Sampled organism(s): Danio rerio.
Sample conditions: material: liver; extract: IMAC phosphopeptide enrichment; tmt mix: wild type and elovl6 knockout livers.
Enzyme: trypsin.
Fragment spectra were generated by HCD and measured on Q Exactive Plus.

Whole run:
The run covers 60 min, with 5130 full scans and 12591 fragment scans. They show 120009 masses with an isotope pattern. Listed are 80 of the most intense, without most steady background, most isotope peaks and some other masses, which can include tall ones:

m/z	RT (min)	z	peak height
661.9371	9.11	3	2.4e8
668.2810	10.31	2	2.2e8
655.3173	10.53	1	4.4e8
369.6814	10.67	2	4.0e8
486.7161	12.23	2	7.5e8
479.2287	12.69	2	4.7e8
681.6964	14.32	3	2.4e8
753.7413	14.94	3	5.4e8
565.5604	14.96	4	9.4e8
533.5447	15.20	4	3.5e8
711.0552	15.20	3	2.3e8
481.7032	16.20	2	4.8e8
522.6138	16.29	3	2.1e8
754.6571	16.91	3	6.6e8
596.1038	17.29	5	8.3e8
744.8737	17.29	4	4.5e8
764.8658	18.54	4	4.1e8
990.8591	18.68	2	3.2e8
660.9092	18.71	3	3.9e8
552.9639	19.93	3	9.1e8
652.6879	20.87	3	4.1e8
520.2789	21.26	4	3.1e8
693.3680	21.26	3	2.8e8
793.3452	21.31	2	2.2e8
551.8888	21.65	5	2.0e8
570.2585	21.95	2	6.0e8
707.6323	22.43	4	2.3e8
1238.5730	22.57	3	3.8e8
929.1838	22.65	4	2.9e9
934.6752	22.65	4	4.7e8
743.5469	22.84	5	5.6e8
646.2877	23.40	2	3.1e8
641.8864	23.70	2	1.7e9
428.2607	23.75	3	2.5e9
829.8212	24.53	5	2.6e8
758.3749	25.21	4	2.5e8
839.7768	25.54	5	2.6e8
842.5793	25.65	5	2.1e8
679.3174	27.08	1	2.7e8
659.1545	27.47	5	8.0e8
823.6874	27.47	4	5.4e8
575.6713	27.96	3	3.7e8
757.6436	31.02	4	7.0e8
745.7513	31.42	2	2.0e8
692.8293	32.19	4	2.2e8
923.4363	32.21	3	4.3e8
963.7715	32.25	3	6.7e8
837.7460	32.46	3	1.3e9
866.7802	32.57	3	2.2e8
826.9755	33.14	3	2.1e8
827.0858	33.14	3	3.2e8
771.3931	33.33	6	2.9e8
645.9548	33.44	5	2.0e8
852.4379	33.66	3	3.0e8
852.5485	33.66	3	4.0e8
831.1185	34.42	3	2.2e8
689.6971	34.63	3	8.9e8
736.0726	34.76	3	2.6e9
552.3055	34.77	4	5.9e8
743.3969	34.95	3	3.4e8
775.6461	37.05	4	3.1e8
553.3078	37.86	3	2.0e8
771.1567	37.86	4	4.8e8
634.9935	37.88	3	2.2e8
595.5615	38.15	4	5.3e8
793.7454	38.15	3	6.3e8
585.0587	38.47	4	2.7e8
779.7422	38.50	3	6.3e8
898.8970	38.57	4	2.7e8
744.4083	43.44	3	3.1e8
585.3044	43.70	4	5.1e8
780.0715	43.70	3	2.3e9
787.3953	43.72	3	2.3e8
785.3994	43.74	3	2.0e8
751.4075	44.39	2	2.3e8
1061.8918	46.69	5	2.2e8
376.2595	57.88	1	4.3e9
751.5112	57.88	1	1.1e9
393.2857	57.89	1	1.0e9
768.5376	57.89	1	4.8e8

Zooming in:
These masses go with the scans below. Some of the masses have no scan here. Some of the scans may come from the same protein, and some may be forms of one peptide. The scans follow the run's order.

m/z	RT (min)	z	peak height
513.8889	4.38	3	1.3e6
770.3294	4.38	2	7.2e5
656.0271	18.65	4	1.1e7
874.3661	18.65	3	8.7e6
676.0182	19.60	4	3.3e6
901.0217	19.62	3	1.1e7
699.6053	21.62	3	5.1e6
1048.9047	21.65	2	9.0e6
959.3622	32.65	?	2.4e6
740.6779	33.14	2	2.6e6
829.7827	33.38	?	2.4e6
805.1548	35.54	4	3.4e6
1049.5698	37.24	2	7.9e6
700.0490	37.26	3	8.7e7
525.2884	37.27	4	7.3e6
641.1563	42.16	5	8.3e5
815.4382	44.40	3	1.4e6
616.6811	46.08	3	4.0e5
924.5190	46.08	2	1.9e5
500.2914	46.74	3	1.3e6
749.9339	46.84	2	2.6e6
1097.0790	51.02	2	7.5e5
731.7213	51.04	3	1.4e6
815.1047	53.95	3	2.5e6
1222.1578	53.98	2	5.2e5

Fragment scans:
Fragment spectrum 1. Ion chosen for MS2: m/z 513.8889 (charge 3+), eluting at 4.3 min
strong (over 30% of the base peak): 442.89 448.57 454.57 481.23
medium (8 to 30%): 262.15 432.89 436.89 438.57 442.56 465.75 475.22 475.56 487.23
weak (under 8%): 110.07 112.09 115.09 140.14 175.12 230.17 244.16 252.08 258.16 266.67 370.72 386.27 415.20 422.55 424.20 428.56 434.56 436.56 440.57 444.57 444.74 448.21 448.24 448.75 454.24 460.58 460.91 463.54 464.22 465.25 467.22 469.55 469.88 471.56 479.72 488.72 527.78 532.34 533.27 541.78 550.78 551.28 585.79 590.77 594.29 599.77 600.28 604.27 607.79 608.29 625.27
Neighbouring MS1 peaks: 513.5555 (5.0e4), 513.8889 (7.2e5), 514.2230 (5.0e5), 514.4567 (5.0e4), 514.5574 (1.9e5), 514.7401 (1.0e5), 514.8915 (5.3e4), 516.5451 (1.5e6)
Candidate: [TMT6plex]-RES[Phospho]RSS[Phospho]GESR [0.50]; alternatively [TMT6plex]-RES[Phospho]RS[Phospho]SGESR [0.45]
Positional isomers that this scan does not fully resolve.
Protein: cAMP-dependent protein kinase catalytic subunit alpha (prkacaa, A0A8M9PZU3)
Assignments (top candidate): 175.12: y1, 262.15: y2, 448.21: y4, 386.27: b1, 258.16: b2^2+, 604.27: y6-H3PO4, 370.72: b4-H3PO4^2+, 590.77: b8-H3PO4^2+, 481.23: parent-H3PO4^3+, 112.09: imm R-NH3, 230.17: whole tag

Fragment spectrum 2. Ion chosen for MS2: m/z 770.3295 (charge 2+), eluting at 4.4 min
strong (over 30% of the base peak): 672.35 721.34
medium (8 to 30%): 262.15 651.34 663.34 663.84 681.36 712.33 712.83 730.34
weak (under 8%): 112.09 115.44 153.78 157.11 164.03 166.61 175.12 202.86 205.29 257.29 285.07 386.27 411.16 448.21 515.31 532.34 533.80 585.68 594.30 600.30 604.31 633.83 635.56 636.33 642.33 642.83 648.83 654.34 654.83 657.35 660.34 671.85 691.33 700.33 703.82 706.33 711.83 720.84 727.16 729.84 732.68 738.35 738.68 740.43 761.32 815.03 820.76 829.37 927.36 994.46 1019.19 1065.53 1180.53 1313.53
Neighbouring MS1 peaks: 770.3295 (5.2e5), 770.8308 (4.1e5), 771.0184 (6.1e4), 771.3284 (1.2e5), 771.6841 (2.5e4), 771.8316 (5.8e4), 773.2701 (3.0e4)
Candidate: [TMT6plex]-RES[Phospho]RSS[Phospho]GESR [0.50]; alternatively [TMT6plex]-RES[Phospho]RS[Phospho]SGESR [0.35]; alternatively [TMT6plex]-RESRS[Phospho]S[Phospho]GESR [0.15]
Positional isomers that this scan does not fully resolve.
Protein: cAMP-dependent protein kinase catalytic subunit alpha (prkacaa, A0A8M9PZU3)
Assignments (top candidate): 175.12: y1, 262.15: y2, 448.21: y4, 386.27: b1, 515.31: b2, 157.11: y1-H2O, 927.36: y8-H3PO4, 740.43: b4-H3PO4, 994.46: b6-H3PO4, 1180.53: b8-H3PO4, 721.34: parent-H3PO4^2+, 761.32: parent-H2O^2+, 112.09: imm R-NH3

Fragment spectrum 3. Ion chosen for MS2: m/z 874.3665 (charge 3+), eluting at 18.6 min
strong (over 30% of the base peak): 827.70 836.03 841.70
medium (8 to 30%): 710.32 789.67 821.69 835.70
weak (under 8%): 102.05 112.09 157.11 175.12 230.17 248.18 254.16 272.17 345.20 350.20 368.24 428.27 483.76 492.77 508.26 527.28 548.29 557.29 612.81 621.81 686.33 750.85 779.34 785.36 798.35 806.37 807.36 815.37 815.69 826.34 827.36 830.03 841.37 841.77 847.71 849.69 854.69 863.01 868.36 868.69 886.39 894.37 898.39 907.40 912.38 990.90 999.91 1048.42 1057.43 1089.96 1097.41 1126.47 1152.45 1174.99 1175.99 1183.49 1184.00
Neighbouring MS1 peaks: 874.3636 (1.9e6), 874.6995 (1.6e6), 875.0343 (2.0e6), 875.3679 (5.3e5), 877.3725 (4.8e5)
Candidate: [TMT6plex]-DYSDS[Phospho]DEEEEEVGERDRPR [0.99]
Protein: Inner nuclear membrane protein Man1 (lemd3, Q5TZH9)
Assignments: 175.12: y1, 272.17: y2, 428.27: y3, 350.20: y5^2+, 492.77: y8^2+, 557.29: y9^2+, 621.81: y10^2+, 686.33: y11^2+, 750.85: y12^2+, 815.37: y13^2+, 345.20: b1, 508.26: b2, 710.32: b4, 1097.41: b16^2+, 157.11: y1-H2O, 254.16: y2-H2O, 483.76: y8-H2O^2+, 548.29: y9-H2O^2+, 612.81: y10-H2O^2+, 806.37: y13-H2O^2+, 907.40: y15-H3PO4^2+, 1089.96: y18-H3PO4^2+, 779.34: b5-H3PO4, 894.37: b6-H3PO4, 1152.45: b8-H3PO4, 990.90: b15-H3PO4^2+, 1048.42: b16-H3PO4^2+, 1126.47: b17-H3PO4^2+, 1174.99: b18-H3PO4^2+, 841.70: parent-H3PO4^3+, 868.36: parent-H2O^3+, 868.69: parent-NH3^3+, 102.05: imm E, 112.09: imm R-NH3, 230.17: whole tag

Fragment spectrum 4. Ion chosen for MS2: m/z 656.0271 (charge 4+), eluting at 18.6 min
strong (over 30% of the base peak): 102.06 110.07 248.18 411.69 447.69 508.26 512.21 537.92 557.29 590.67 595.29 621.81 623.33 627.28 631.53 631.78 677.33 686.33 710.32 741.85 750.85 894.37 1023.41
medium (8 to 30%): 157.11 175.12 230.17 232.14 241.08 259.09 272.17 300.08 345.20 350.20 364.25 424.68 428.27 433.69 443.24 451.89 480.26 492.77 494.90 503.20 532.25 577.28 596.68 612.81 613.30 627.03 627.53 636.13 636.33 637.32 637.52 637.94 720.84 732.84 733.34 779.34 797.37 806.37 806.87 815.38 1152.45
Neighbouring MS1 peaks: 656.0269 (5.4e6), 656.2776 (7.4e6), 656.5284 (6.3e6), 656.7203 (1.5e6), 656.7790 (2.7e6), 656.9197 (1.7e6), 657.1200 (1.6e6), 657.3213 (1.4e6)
The same neutral mass as scan 3, in a different charge state and at about the same time. Recurring here: that scan's y3, y5^2+, y8^2+, y9^2+, y10^2+, y11^2+, y12^2+ and y13^2+.
Candidate: [TMT6plex]-DYSDS[Phospho]DEEEEEVGERDRPR [0.99]
Protein: Inner nuclear membrane protein Man1 (lemd3, Q5TZH9)
Assignments: 175.12: y1, 272.17: y2, 428.27: y3, 350.20: y5^2+, 443.24: y7^2+, 492.77: y8^2+, 557.29: y9^2+, 621.81: y10^2+, 686.33: y11^2+, 750.85: y12^2+, 815.38: y13^2+, 345.20: b1, 508.26: b2, 595.29: b3, 710.32: b4, 157.11: y1-H2O, 612.81: y10-H2O^2+, 613.30: y10-NH3^2+, 677.33: y11-H2O^2+, 741.85: y12-H2O^2+, 806.37: y13-H2O^2+, 806.87: y13-NH3^2+, 577.28: b3-H2O, 779.34: b5-H3PO4, 894.37: b6-H3PO4, 1023.41: b7-H3PO4, 1152.45: b8-H3PO4, 480.26: a2, 631.53: parent-H3PO4^4+, 241.08: internal-EE-H2O, 259.09: internal-EE, 102.06: imm E, 230.17: whole tag, 631.78: parent-H3PO4^4+ M+1

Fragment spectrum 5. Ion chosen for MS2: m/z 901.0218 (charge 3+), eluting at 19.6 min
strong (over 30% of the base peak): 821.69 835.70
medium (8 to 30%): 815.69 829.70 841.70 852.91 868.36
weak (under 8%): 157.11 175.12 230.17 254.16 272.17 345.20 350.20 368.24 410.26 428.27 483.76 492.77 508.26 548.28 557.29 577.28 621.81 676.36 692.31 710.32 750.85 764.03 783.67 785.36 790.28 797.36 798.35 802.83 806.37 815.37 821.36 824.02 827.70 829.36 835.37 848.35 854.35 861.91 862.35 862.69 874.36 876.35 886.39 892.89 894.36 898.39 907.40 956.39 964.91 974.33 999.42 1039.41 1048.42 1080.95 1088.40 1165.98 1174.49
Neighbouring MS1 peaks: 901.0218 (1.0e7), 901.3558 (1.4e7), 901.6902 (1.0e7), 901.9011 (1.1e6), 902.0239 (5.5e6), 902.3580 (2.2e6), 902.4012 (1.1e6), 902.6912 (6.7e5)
Compared with scan 4, this peptide measures about 79.96 Da heavier. Recurring here: that scan's y2, y3, y5^2+, y8^2+, y9^2+, y10^2+, y12^2+ and y13^2+. Shifted by that mass: that scan's b4 to 790.28.
Candidate: [TMT6plex]-DYS[Phospho]DS[Phospho]DEEEEEVGERDRPR [0.99]
Protein: Inner nuclear membrane protein Man1 (lemd3, Q5TZH9)
Assignments: 175.12: y1, 272.17: y2, 428.27: y3, 350.20: y5^2+, 492.77: y8^2+, 557.29: y9^2+, 621.81: y10^2+, 750.85: y12^2+, 815.37: y13^2+, 956.39: y15^2+, 345.20: b1, 508.26: b2, 790.28: b4, 157.11: y1-H2O, 254.16: y2-H2O, 410.26: y3-H2O, 483.76: y8-H2O^2+, 548.28: y9-H2O^2+, 806.37: y13-H2O^2+, 907.40: y15-H3PO4^2+, 964.91: y16-H3PO4^2+, 1048.42: y17-H3PO4^2+, 577.28: b3-H3PO4, 692.31: b4-H3PO4, 974.33: b6-H3PO4, 1088.40: b16-H3PO4^2+, 868.36: parent-H3PO4^3+, 230.17: whole tag

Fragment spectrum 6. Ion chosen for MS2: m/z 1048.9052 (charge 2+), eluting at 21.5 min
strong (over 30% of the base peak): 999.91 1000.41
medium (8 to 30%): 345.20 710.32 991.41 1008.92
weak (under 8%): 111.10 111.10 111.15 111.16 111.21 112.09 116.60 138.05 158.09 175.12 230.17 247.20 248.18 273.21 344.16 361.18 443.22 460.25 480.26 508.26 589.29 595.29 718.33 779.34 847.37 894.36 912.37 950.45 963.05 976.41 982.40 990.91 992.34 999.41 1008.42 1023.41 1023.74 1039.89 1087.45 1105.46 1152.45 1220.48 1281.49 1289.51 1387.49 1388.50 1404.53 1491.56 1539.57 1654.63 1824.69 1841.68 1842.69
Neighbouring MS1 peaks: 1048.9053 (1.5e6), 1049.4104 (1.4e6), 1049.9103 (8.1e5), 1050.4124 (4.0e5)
Relative to scan 3, the neutral mass is about 524.28 Da lighter. Shared peaks include scan 3's b1, b2, b4 and y1.
Candidate: [TMT6plex]-DYSDS[Phospho]DEEEEEVGER [0.99]
Protein: Inner nuclear membrane protein Man1 (lemd3, Q5TZH9)
Assignments: 175.12: y1, 361.18: y3, 460.25: y4, 589.29: y5, 718.33: y6, 847.37: y7, 976.41: y8, 1105.46: y9, 1220.48: y10, 1387.49: y11, 345.20: b1, 508.26: b2, 595.29: b3, 710.32: b4, 992.34: b6, 158.09: y1-NH3, 344.16: y3-NH3, 443.22: y4-NH3, 1087.45: y9-H2O, 1289.51: y11-H3PO4, 1404.53: y12-H3PO4, 1491.56: y13-H3PO4, 1654.63: y14-H3PO4, 779.34: b5-H3PO4, 894.36: b6-H3PO4, 1023.41: b7-H3PO4, 1152.45: b8-H3PO4, 1281.49: b9-H3PO4, 1539.57: b11-H3PO4, 480.26: a2, 999.91: parent-H3PO4^2+, 1039.89: parent-H2O^2+, 112.09: imm R-NH3, 230.17: whole tag, 1000.41: parent-H3PO4^2+ M+1, 1388.50: y11 M+1

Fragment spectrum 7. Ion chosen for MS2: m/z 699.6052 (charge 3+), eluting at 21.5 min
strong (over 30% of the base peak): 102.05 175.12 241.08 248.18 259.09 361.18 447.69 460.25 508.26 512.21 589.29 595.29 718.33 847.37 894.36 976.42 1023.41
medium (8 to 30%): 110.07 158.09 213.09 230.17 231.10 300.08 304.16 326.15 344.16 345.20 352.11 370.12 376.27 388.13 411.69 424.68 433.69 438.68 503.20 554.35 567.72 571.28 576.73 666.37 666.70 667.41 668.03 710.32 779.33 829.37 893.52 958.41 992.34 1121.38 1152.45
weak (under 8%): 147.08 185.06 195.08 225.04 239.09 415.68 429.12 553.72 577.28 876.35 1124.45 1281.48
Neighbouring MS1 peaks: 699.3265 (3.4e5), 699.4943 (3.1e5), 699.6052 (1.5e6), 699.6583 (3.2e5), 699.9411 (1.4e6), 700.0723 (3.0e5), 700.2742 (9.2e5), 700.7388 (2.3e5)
The same neutral mass as scan 6, in a different charge state and at about the same time. The peaks in common include that scan's b6, y1, y3, y4, y5, y6, y7 and y8.
Candidate: [TMT6plex]-DYSDS[Phospho]DEEEEEVGER [0.99]
Protein: Inner nuclear membrane protein Man1 (lemd3, Q5TZH9)
Assignments: 175.12: y1, 304.16: y2, 361.18: y3, 460.25: y4, 589.29: y5, 718.33: y6, 847.37: y7, 976.42: y8, 345.20: b1, 508.26: b2, 595.29: b3, 710.32: b4, 992.34: b6, 1121.38: b7, 158.09: y1-NH3, 344.16: y3-NH3, 571.28: y5-H2O, 829.37: y7-H2O, 415.68: y7-NH3^2+, 958.41: y8-H2O, 577.28: b3-H2O, 779.33: b5-H3PO4, 894.36: b6-H3PO4, 1023.41: b7-H3PO4, 1152.45: b8-H3PO4, 1281.48: b9-H3PO4, 231.10: internal-EE-CO, 241.08: internal-EE-H2O, 259.09: internal-EE, 370.12: internal-EEE-H2O, 388.13: internal-EEE, 102.05: imm E, 230.17: whole tag

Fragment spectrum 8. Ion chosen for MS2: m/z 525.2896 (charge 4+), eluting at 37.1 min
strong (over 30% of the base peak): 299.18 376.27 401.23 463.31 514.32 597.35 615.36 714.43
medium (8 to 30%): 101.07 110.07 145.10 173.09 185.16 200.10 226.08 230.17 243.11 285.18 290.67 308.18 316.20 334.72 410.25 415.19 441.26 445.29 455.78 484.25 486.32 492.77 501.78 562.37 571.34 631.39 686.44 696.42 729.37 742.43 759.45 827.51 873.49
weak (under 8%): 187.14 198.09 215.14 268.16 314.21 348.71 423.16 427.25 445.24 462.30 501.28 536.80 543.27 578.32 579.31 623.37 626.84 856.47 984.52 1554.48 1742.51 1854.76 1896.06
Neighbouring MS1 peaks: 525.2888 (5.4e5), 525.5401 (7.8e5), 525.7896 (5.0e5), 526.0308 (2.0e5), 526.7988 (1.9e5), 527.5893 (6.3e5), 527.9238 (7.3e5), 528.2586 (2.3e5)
Candidate: [TMT6plex]-GNLTVLTAQNQS[Phospho]VSK[TMT6plex] [0.99]
Protein: 4-hydroxyphenylpyruvate dioxygenase (hpd, Q6TGZ5)
Assignments: 376.27: y1, 463.31: y2, 562.37: y3, 729.37: y4, 401.23: b2, 514.32: b3, 615.36: b4, 714.43: b5, 827.51: b6, 445.29: y2-H2O, 631.39: y4-H3PO4, 316.20: y4-H3PO4^2+, 759.45: y5-H3PO4, 873.49: y6-H3PO4, 501.28: y7-H3PO4^2+, 536.80: y8-H3PO4^2+, 597.35: b4-H2O, 696.42: b5-H2O, 486.32: a3, 686.44: a5, 145.10: internal-TA-CO, 173.09: internal-TA, 187.14: internal-LT-CO, 200.10: internal-AQ, 215.14: internal-LT, 243.11: internal-QN, 314.21: internal-LTV, 415.19: internal-TAQN, 101.07: imm Q, 230.17: whole tag

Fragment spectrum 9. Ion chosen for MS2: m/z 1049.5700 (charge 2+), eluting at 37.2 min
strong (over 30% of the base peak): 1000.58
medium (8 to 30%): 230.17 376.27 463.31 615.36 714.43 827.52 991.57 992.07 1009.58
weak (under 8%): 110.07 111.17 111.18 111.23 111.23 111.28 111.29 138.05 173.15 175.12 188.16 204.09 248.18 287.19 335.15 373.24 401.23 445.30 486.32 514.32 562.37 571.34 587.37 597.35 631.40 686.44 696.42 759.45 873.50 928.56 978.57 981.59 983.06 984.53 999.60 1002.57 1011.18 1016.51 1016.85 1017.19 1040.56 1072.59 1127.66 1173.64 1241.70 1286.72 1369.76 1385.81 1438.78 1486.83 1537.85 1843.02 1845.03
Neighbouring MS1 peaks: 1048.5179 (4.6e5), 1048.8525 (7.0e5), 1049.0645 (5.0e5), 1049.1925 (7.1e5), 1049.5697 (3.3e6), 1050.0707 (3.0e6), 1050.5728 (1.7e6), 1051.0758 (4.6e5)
The same neutral mass as scan 8, at another charge and at about the same time. Recurring here: scan 8's b2, b3, b4, b5, b6, y1, y2 and y3.
Candidate: [TMT6plex]-GNLTVLTAQNQS[Phospho]VSK[TMT6plex] [0.99]
Protein: 4-hydroxyphenylpyruvate dioxygenase (hpd, Q6TGZ5)
Assignments: 376.27: y1, 463.31: y2, 562.37: y3, 287.19: b1, 401.23: b2, 514.32: b3, 615.36: b4, 714.43: b5, 827.52: b6, 928.56: b7, 999.60: b8, 1127.66: b9, 1241.70: b10, 1369.76: b11, 445.30: y2-H2O, 631.40: y4-H3PO4, 759.45: y5-H3PO4, 873.50: y6-H3PO4, 1072.59: y8-H3PO4, 1173.64: y9-H3PO4, 1286.72: y10-H3PO4, 1486.83: y12-H3PO4, 597.35: b4-H2O, 696.42: b5-H2O, 981.59: b8-H2O, 1438.78: b12-H3PO4, 1537.85: b13-H3PO4, 373.24: a2, 486.32: a3, 587.37: a4, 686.44: a5, 1000.58: parent-H3PO4^2+, 1040.56: parent-H2O^2+, 230.17: whole tag

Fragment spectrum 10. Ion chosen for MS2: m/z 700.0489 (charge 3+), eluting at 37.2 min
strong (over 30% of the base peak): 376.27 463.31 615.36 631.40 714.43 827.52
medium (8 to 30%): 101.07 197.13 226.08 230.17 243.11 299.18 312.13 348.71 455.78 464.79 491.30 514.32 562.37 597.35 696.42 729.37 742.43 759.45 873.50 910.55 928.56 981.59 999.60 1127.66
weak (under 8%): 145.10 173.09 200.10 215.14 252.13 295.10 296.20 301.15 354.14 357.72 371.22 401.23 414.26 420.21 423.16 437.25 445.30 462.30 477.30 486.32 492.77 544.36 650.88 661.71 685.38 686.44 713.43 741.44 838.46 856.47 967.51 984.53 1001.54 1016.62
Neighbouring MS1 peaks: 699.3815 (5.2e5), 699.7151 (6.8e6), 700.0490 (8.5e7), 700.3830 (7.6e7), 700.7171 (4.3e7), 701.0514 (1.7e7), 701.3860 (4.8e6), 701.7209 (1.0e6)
The same neutral mass as scan 9, in a different charge state and at about the same time. Recurring here: that scan's b5, b6, b7, b8, b9, y1, y2 and y3.
Candidate: [TMT6plex]-GNLTVLTAQNQS[Phospho]VSK[TMT6plex] [0.99]
Protein: 4-hydroxyphenylpyruvate dioxygenase (hpd, Q6TGZ5)
Assignments: 376.27: y1, 463.31: y2, 562.37: y3, 729.37: y4, 401.23: b2, 514.32: b3, 615.36: b4, 714.43: b5, 827.52: b6, 928.56: b7, 999.60: b8, 1127.66: b9, 445.30: y2-H2O, 544.36: y3-H2O, 631.40: y4-H3PO4, 759.45: y5-H3PO4, 420.21: y5-H2O^2+, 873.50: y6-H3PO4, 437.25: y6-H3PO4^2+, 597.35: b4-H2O, 696.42: b5-H2O, 910.55: b7-H2O, 981.59: b8-H2O, 486.32: a3, 686.44: a5, 145.10: internal-TA-CO, 173.09: internal-TA, 197.13: internal-LT-H2O, 200.10: internal-AQ, 215.14: internal-LT, 243.11: internal-QN, 301.15: internal-TAQ, 101.07: imm Q, 230.17: whole tag

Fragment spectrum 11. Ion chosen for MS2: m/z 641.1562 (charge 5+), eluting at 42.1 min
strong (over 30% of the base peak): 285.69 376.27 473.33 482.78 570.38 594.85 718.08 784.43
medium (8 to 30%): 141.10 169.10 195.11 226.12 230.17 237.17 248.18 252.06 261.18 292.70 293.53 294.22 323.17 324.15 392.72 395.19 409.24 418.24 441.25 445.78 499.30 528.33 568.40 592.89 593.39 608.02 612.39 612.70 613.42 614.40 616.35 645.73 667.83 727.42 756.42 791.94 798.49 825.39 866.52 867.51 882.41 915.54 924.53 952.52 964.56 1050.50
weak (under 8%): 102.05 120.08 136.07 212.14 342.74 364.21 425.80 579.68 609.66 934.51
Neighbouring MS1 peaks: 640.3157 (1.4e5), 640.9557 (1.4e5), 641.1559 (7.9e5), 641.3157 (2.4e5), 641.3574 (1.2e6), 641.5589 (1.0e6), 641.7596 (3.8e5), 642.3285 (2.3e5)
Candidate: [TMT6plex]-SLS[Phospho]LDGPAPPQPLK[TMT6plex]PSNPPEAPPK[TMT6plex] [0.60]; alternatively [TMT6plex]-S[Phospho]LSLDGPAPPQPLK[TMT6plex]PSNPPEAPPK[TMT6plex] [0.25]
Positional isomers that this scan does not fully resolve.
Protein: Multivesicular body subunit 12A (mvb12a, Q7SXX7)
Assignments (top candidate): 376.27: y1, 473.33: y2, 237.17: y2^2+, 570.38: y3, 285.69: y3^2+, 867.51: y6, 964.56: y7, 482.78: y7^2+, 915.54: y13^2+, 718.08: y16^3+, 825.39: b5, 882.41: b6, 1050.50: b8, 499.30: b3-H3PO4, 612.39: b4-H3PO4, 727.42: b5-H3PO4, 784.43: b6-H3PO4, 952.52: b8-H3PO4, 141.10: internal-PA-CO, 169.10: internal-PA, 195.11: internal-PP, 226.12: internal-PQ, 323.17: internal-PPQ, 324.15: internal-PPE, 395.19: internal-PPEA, 568.40: internal-PLK[TMT6plex], 866.52: internal-PLK[TMT6plex]PSN, 102.05: imm E, 230.17: whole tag

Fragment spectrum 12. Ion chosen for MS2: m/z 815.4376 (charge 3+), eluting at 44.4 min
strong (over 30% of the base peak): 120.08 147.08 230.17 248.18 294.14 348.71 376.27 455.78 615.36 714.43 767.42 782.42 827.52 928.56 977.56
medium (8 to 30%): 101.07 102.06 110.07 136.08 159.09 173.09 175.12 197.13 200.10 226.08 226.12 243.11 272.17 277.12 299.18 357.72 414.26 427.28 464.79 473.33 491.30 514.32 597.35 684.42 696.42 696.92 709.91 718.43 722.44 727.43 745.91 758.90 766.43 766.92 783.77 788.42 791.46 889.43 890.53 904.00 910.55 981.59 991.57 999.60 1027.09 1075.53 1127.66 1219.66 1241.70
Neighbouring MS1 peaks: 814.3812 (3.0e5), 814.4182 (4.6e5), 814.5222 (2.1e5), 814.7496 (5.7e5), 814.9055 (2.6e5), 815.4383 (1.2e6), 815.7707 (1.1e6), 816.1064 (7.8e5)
Against scan 8, the neutral mass is about 346.16 Da heavier. Shared peaks include that scan's b3, b4, b5 and b6. Moved by the same mass: scan 8's y1 to 722.44 (y4 here), y4 to 1075.53 (y7 here).
Candidate: [TMT6plex]-GNLTVLTAQNQSVS[Phospho]K[TMT6plex]AFQ [0.99]
Protein: 4-hydroxyphenylpyruvate dioxygenase (hpd, Q6TGZ5)
Assignments: 147.08: y1, 294.14: y2, 722.44: y4, 889.43: y5, 1075.53: y7, 514.32: b3, 615.36: b4, 714.43: b5, 827.52: b6, 928.56: b7, 999.60: b8, 1127.66: b9, 1241.70: b10, 277.12: y2-NH3, 791.46: y5-H3PO4, 890.53: y6-H3PO4, 977.56: y7-H3PO4, 1219.66: y9-H3PO4, 597.35: b4-H2O, 696.42: b5-H2O, 910.55: b7-H2O, 981.59: b8-H2O, 991.57: b15-H3PO4^2+, 1027.09: b16-H3PO4^2+, 173.09: internal-TA, 200.10: internal-AQ, 243.11: internal-QN, 101.07: imm Q, 120.08: imm F, 230.17: whole tag

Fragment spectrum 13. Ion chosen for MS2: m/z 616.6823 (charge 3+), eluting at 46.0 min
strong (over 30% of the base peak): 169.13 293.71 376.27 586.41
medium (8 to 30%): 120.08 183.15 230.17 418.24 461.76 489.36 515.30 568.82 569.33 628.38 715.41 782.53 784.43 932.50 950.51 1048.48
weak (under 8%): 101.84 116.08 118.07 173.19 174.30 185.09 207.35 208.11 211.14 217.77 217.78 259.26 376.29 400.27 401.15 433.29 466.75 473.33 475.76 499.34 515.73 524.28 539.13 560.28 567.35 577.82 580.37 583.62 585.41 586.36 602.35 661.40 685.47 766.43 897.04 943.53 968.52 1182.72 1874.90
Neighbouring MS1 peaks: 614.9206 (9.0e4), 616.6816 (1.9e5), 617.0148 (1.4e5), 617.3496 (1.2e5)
Candidate: [TMT6plex]-GLDLSS[Phospho]PSPVPLK[TMT6plex] [0.90]; alternatively [TMT6plex]-GLDLSSPS[Phospho]PVPLK[TMT6plex] [0.05]
Positional isomers that this scan does not fully resolve.
Protein: Forkhead box protein P1-B (foxp1b, Q2LE08)
Assignments (top candidate): 376.27: y1, 489.36: y2, 586.41: y3, 293.71: y3^2+, 685.47: y4, 782.53: y5, 400.27: b2, 515.30: b3, 628.38: b4, 715.41: b5, 784.43: b6-H3PO4, 968.52: b8-H3PO4, 1048.48: b8-H2O, 183.15: internal-PL-CO, 185.09: internal-PS, 211.14: internal-PL, 230.17: whole tag

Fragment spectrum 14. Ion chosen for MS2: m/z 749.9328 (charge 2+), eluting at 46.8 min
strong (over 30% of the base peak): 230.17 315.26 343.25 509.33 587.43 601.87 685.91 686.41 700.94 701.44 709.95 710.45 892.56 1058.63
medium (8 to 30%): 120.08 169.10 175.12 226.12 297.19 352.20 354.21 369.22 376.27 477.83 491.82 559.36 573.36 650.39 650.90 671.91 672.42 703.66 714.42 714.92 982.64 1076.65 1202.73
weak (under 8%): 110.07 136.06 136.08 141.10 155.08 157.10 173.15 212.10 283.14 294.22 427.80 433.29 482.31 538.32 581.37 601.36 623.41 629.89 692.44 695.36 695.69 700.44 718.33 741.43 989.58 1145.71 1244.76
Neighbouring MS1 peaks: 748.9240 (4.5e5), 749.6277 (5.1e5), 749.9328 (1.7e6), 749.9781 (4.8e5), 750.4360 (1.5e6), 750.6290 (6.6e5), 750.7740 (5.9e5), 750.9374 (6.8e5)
Candidate: [TMT6plex]-LPS[Phospho]PTLVIPPR [0.99]
Protein: BTB/POZ domain-containing protein KCTD2 (kctd2, Q0P490)
Assignments: 175.12: y1, 369.22: y3, 482.31: y4, 581.37: y5, 892.56: y8, 343.25: b1, 352.20: y3-NH3, 1058.63: y10-H3PO4, 509.33: b3-H3PO4, 315.26: a1, 700.94: parent-H3PO4^2+, 230.17: whole tag, 701.44: parent-H3PO4^2+ M+1

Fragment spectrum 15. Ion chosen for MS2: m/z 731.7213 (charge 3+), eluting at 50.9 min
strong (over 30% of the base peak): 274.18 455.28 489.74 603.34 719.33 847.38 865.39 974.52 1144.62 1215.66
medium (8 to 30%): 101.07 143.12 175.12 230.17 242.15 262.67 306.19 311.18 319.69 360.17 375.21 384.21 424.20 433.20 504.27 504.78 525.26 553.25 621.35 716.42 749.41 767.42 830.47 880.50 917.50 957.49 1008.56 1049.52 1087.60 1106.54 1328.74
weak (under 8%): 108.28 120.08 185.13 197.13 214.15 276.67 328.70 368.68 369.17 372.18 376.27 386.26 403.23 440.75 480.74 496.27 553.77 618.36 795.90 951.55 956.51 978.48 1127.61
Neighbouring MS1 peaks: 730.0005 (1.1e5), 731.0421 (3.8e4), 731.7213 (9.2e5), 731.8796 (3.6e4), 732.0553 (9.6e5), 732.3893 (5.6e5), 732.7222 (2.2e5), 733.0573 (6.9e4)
Candidate: [TMT6plex]-GVS[Phospho]PSQLAGLGSNLVTEVR [0.99]
Protein: HNF1 homeobox a (hnf1a, Q8UVH4)
Assignments: 175.12: y1, 274.18: y2, 403.23: y3, 504.27: y4, 603.34: y5, 716.42: y6, 830.47: y7, 917.50: y8, 974.52: y9, 1087.60: y10, 1144.62: y11, 1215.66: y12, 1328.74: y13, 386.26: b2, 553.25: b3, 865.39: b6, 978.48: b7, 1049.52: b8, 1106.54: b9, 956.51: y9-H2O, 957.49: y9-NH3, 455.28: b3-H3PO4, 719.33: b5-H2O, 767.42: b6-H3PO4, 847.38: b6-H2O, 880.50: b7-H3PO4, 951.55: b8-H3PO4, 1008.56: b9-H3PO4, 525.26: a3, 185.13: internal-LA, 214.15: internal-QL-CO, 242.15: internal-QL, 372.18: internal-LGSN, 101.07: imm Q, 230.17: whole tag

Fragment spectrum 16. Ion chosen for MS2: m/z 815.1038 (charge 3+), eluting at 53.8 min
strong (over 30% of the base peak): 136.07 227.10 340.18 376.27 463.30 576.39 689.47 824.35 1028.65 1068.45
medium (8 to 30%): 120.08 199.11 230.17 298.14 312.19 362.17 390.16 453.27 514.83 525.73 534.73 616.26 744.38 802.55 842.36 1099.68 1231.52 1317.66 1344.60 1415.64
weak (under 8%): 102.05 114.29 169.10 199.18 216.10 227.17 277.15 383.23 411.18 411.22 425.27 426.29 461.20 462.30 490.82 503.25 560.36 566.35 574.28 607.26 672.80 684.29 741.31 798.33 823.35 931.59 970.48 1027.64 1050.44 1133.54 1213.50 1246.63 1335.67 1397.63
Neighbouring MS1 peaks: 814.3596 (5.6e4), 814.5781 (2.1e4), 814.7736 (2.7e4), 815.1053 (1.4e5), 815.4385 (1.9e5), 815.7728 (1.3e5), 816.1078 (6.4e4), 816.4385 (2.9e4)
Candidate: [TMT6plex]-T[Phospho]LC[Carbamidomethyl]GTPEYLAPEIILSK[TMT6plex] [0.99]
Protein: cAMP-dependent protein kinase catalytic subunit alpha (prkacaa, A0A8M9PZU3)
Assignments: 376.27: y1, 463.30: y2, 576.39: y3, 689.47: y4, 802.55: y5, 931.59: y6, 1028.65: y7, 514.83: y7^2+, 1099.68: y8, 411.18: b1, 684.29: b3, 741.31: b4, 842.36: b5, 1068.45: b7, 1231.52: b8, 1344.60: b9, 1415.64: b10, 426.29: b2-H3PO4, 744.38: b5-H3PO4, 824.35: b5-H2O, 970.48: b7-H3PO4, 1050.44: b7-H2O, 1133.54: b8-H3PO4, 1213.50: b8-H2O, 1246.63: b9-H3PO4, 1317.66: b10-H3PO4, 1397.63: b10-H2O, 169.10: internal-AP, 199.11: internal-TP, 199.18: internal-II-CO, 227.10: internal-PE, 227.17: internal-II, 277.15: internal-YL, 298.14: internal-APE, 340.18: internal-PEI, 390.16: internal-PEY, 411.22: internal-LAPE, 453.27: internal-PEII, 503.25: internal-PEYL, 566.35: internal-PEIIL, 574.28: internal-PEYLA, 102.05: imm E, 136.07: imm Y, 230.17: whole tag

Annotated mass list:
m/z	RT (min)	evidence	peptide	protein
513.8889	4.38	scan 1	[TMT6plex]-RES[Phospho]RSS[Phospho]GESR (site uncertain)	prkacaa
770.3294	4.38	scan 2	[TMT6plex]-RES[Phospho]RSS[Phospho]GESR (site uncertain)	prkacaa
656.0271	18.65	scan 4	[TMT6plex]-DYSDS[Phospho]DEEEEEVGERDRPR	lemd3
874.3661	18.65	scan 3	[TMT6plex]-DYSDS[Phospho]DEEEEEVGERDRPR	lemd3
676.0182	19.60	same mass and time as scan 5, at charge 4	[TMT6plex]-DYS[Phospho]DS[Phospho]DEEEEEVGERDRPR	lemd3
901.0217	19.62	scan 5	[TMT6plex]-DYS[Phospho]DS[Phospho]DEEEEEVGERDRPR	lemd3
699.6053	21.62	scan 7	[TMT6plex]-DYSDS[Phospho]DEEEEEVGER	lemd3
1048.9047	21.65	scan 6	[TMT6plex]-DYSDS[Phospho]DEEEEEVGER	lemd3
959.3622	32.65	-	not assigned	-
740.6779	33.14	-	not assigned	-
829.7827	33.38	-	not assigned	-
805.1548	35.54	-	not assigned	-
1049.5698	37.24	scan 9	[TMT6plex]-GNLTVLTAQNQS[Phospho]VSK[TMT6plex]	hpd
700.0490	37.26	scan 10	[TMT6plex]-GNLTVLTAQNQS[Phospho]VSK[TMT6plex]	hpd
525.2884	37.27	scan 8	[TMT6plex]-GNLTVLTAQNQS[Phospho]VSK[TMT6plex]	hpd
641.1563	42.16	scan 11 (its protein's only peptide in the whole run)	[TMT6plex]-SLS[Phospho]LDGPAPPQPLK[TMT6plex]PSNPPEAPPK[TMT6plex] (site uncertain)	mvb12a (rests on one peptide)
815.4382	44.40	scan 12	[TMT6plex]-GNLTVLTAQNQSVS[Phospho]K[TMT6plex]AFQ	hpd
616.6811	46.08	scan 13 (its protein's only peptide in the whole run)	[TMT6plex]-GLDLSS[Phospho]PSPVPLK[TMT6plex] (site uncertain)	foxp1b (rests on one peptide)
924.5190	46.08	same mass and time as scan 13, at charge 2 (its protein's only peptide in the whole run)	[TMT6plex]-GLDLSS[Phospho]PSPVPLK[TMT6plex] (site uncertain)	foxp1b (rests on one peptide)
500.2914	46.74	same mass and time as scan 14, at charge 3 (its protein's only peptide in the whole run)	[TMT6plex]-LPS[Phospho]PTLVIPPR	kctd2 (rests on one peptide)
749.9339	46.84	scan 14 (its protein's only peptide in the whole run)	[TMT6plex]-LPS[Phospho]PTLVIPPR	kctd2 (rests on one peptide)
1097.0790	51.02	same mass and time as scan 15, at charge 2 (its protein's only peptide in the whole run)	[TMT6plex]-GVS[Phospho]PSQLAGLGSNLVTEVR	hnf1a (rests on one peptide)
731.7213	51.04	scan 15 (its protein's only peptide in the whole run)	[TMT6plex]-GVS[Phospho]PSQLAGLGSNLVTEVR	hnf1a (rests on one peptide)
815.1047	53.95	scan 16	[TMT6plex]-T[Phospho]LC[Carbamidomethyl]GTPEYLAPEIILSK[TMT6plex]	prkacaa
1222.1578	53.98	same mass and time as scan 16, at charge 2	[TMT6plex]-T[Phospho]LC[Carbamidomethyl]GTPEYLAPEIILSK[TMT6plex]	prkacaa

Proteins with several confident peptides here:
- Scans 1, 2 and 16: 2 peptides of cAMP-dependent protein kinase catalytic subunit alpha (prkacaa, A0A8M9PZU3). These scans cover residues 14-23 and 236-252 of its 389 residues.
- Scans 3, 4, 5, 6 and 7: 2 peptides of Inner nuclear membrane protein Man1 (lemd3, Q5TZH9). These scans cover residues 208-226 of its 841 residues.
- Scans 8, 9, 10 and 12: 2 peptides of 4-hydroxyphenylpyruvate dioxygenase (hpd, Q6TGZ5). These scans cover residues 380-397 of its 397 residues.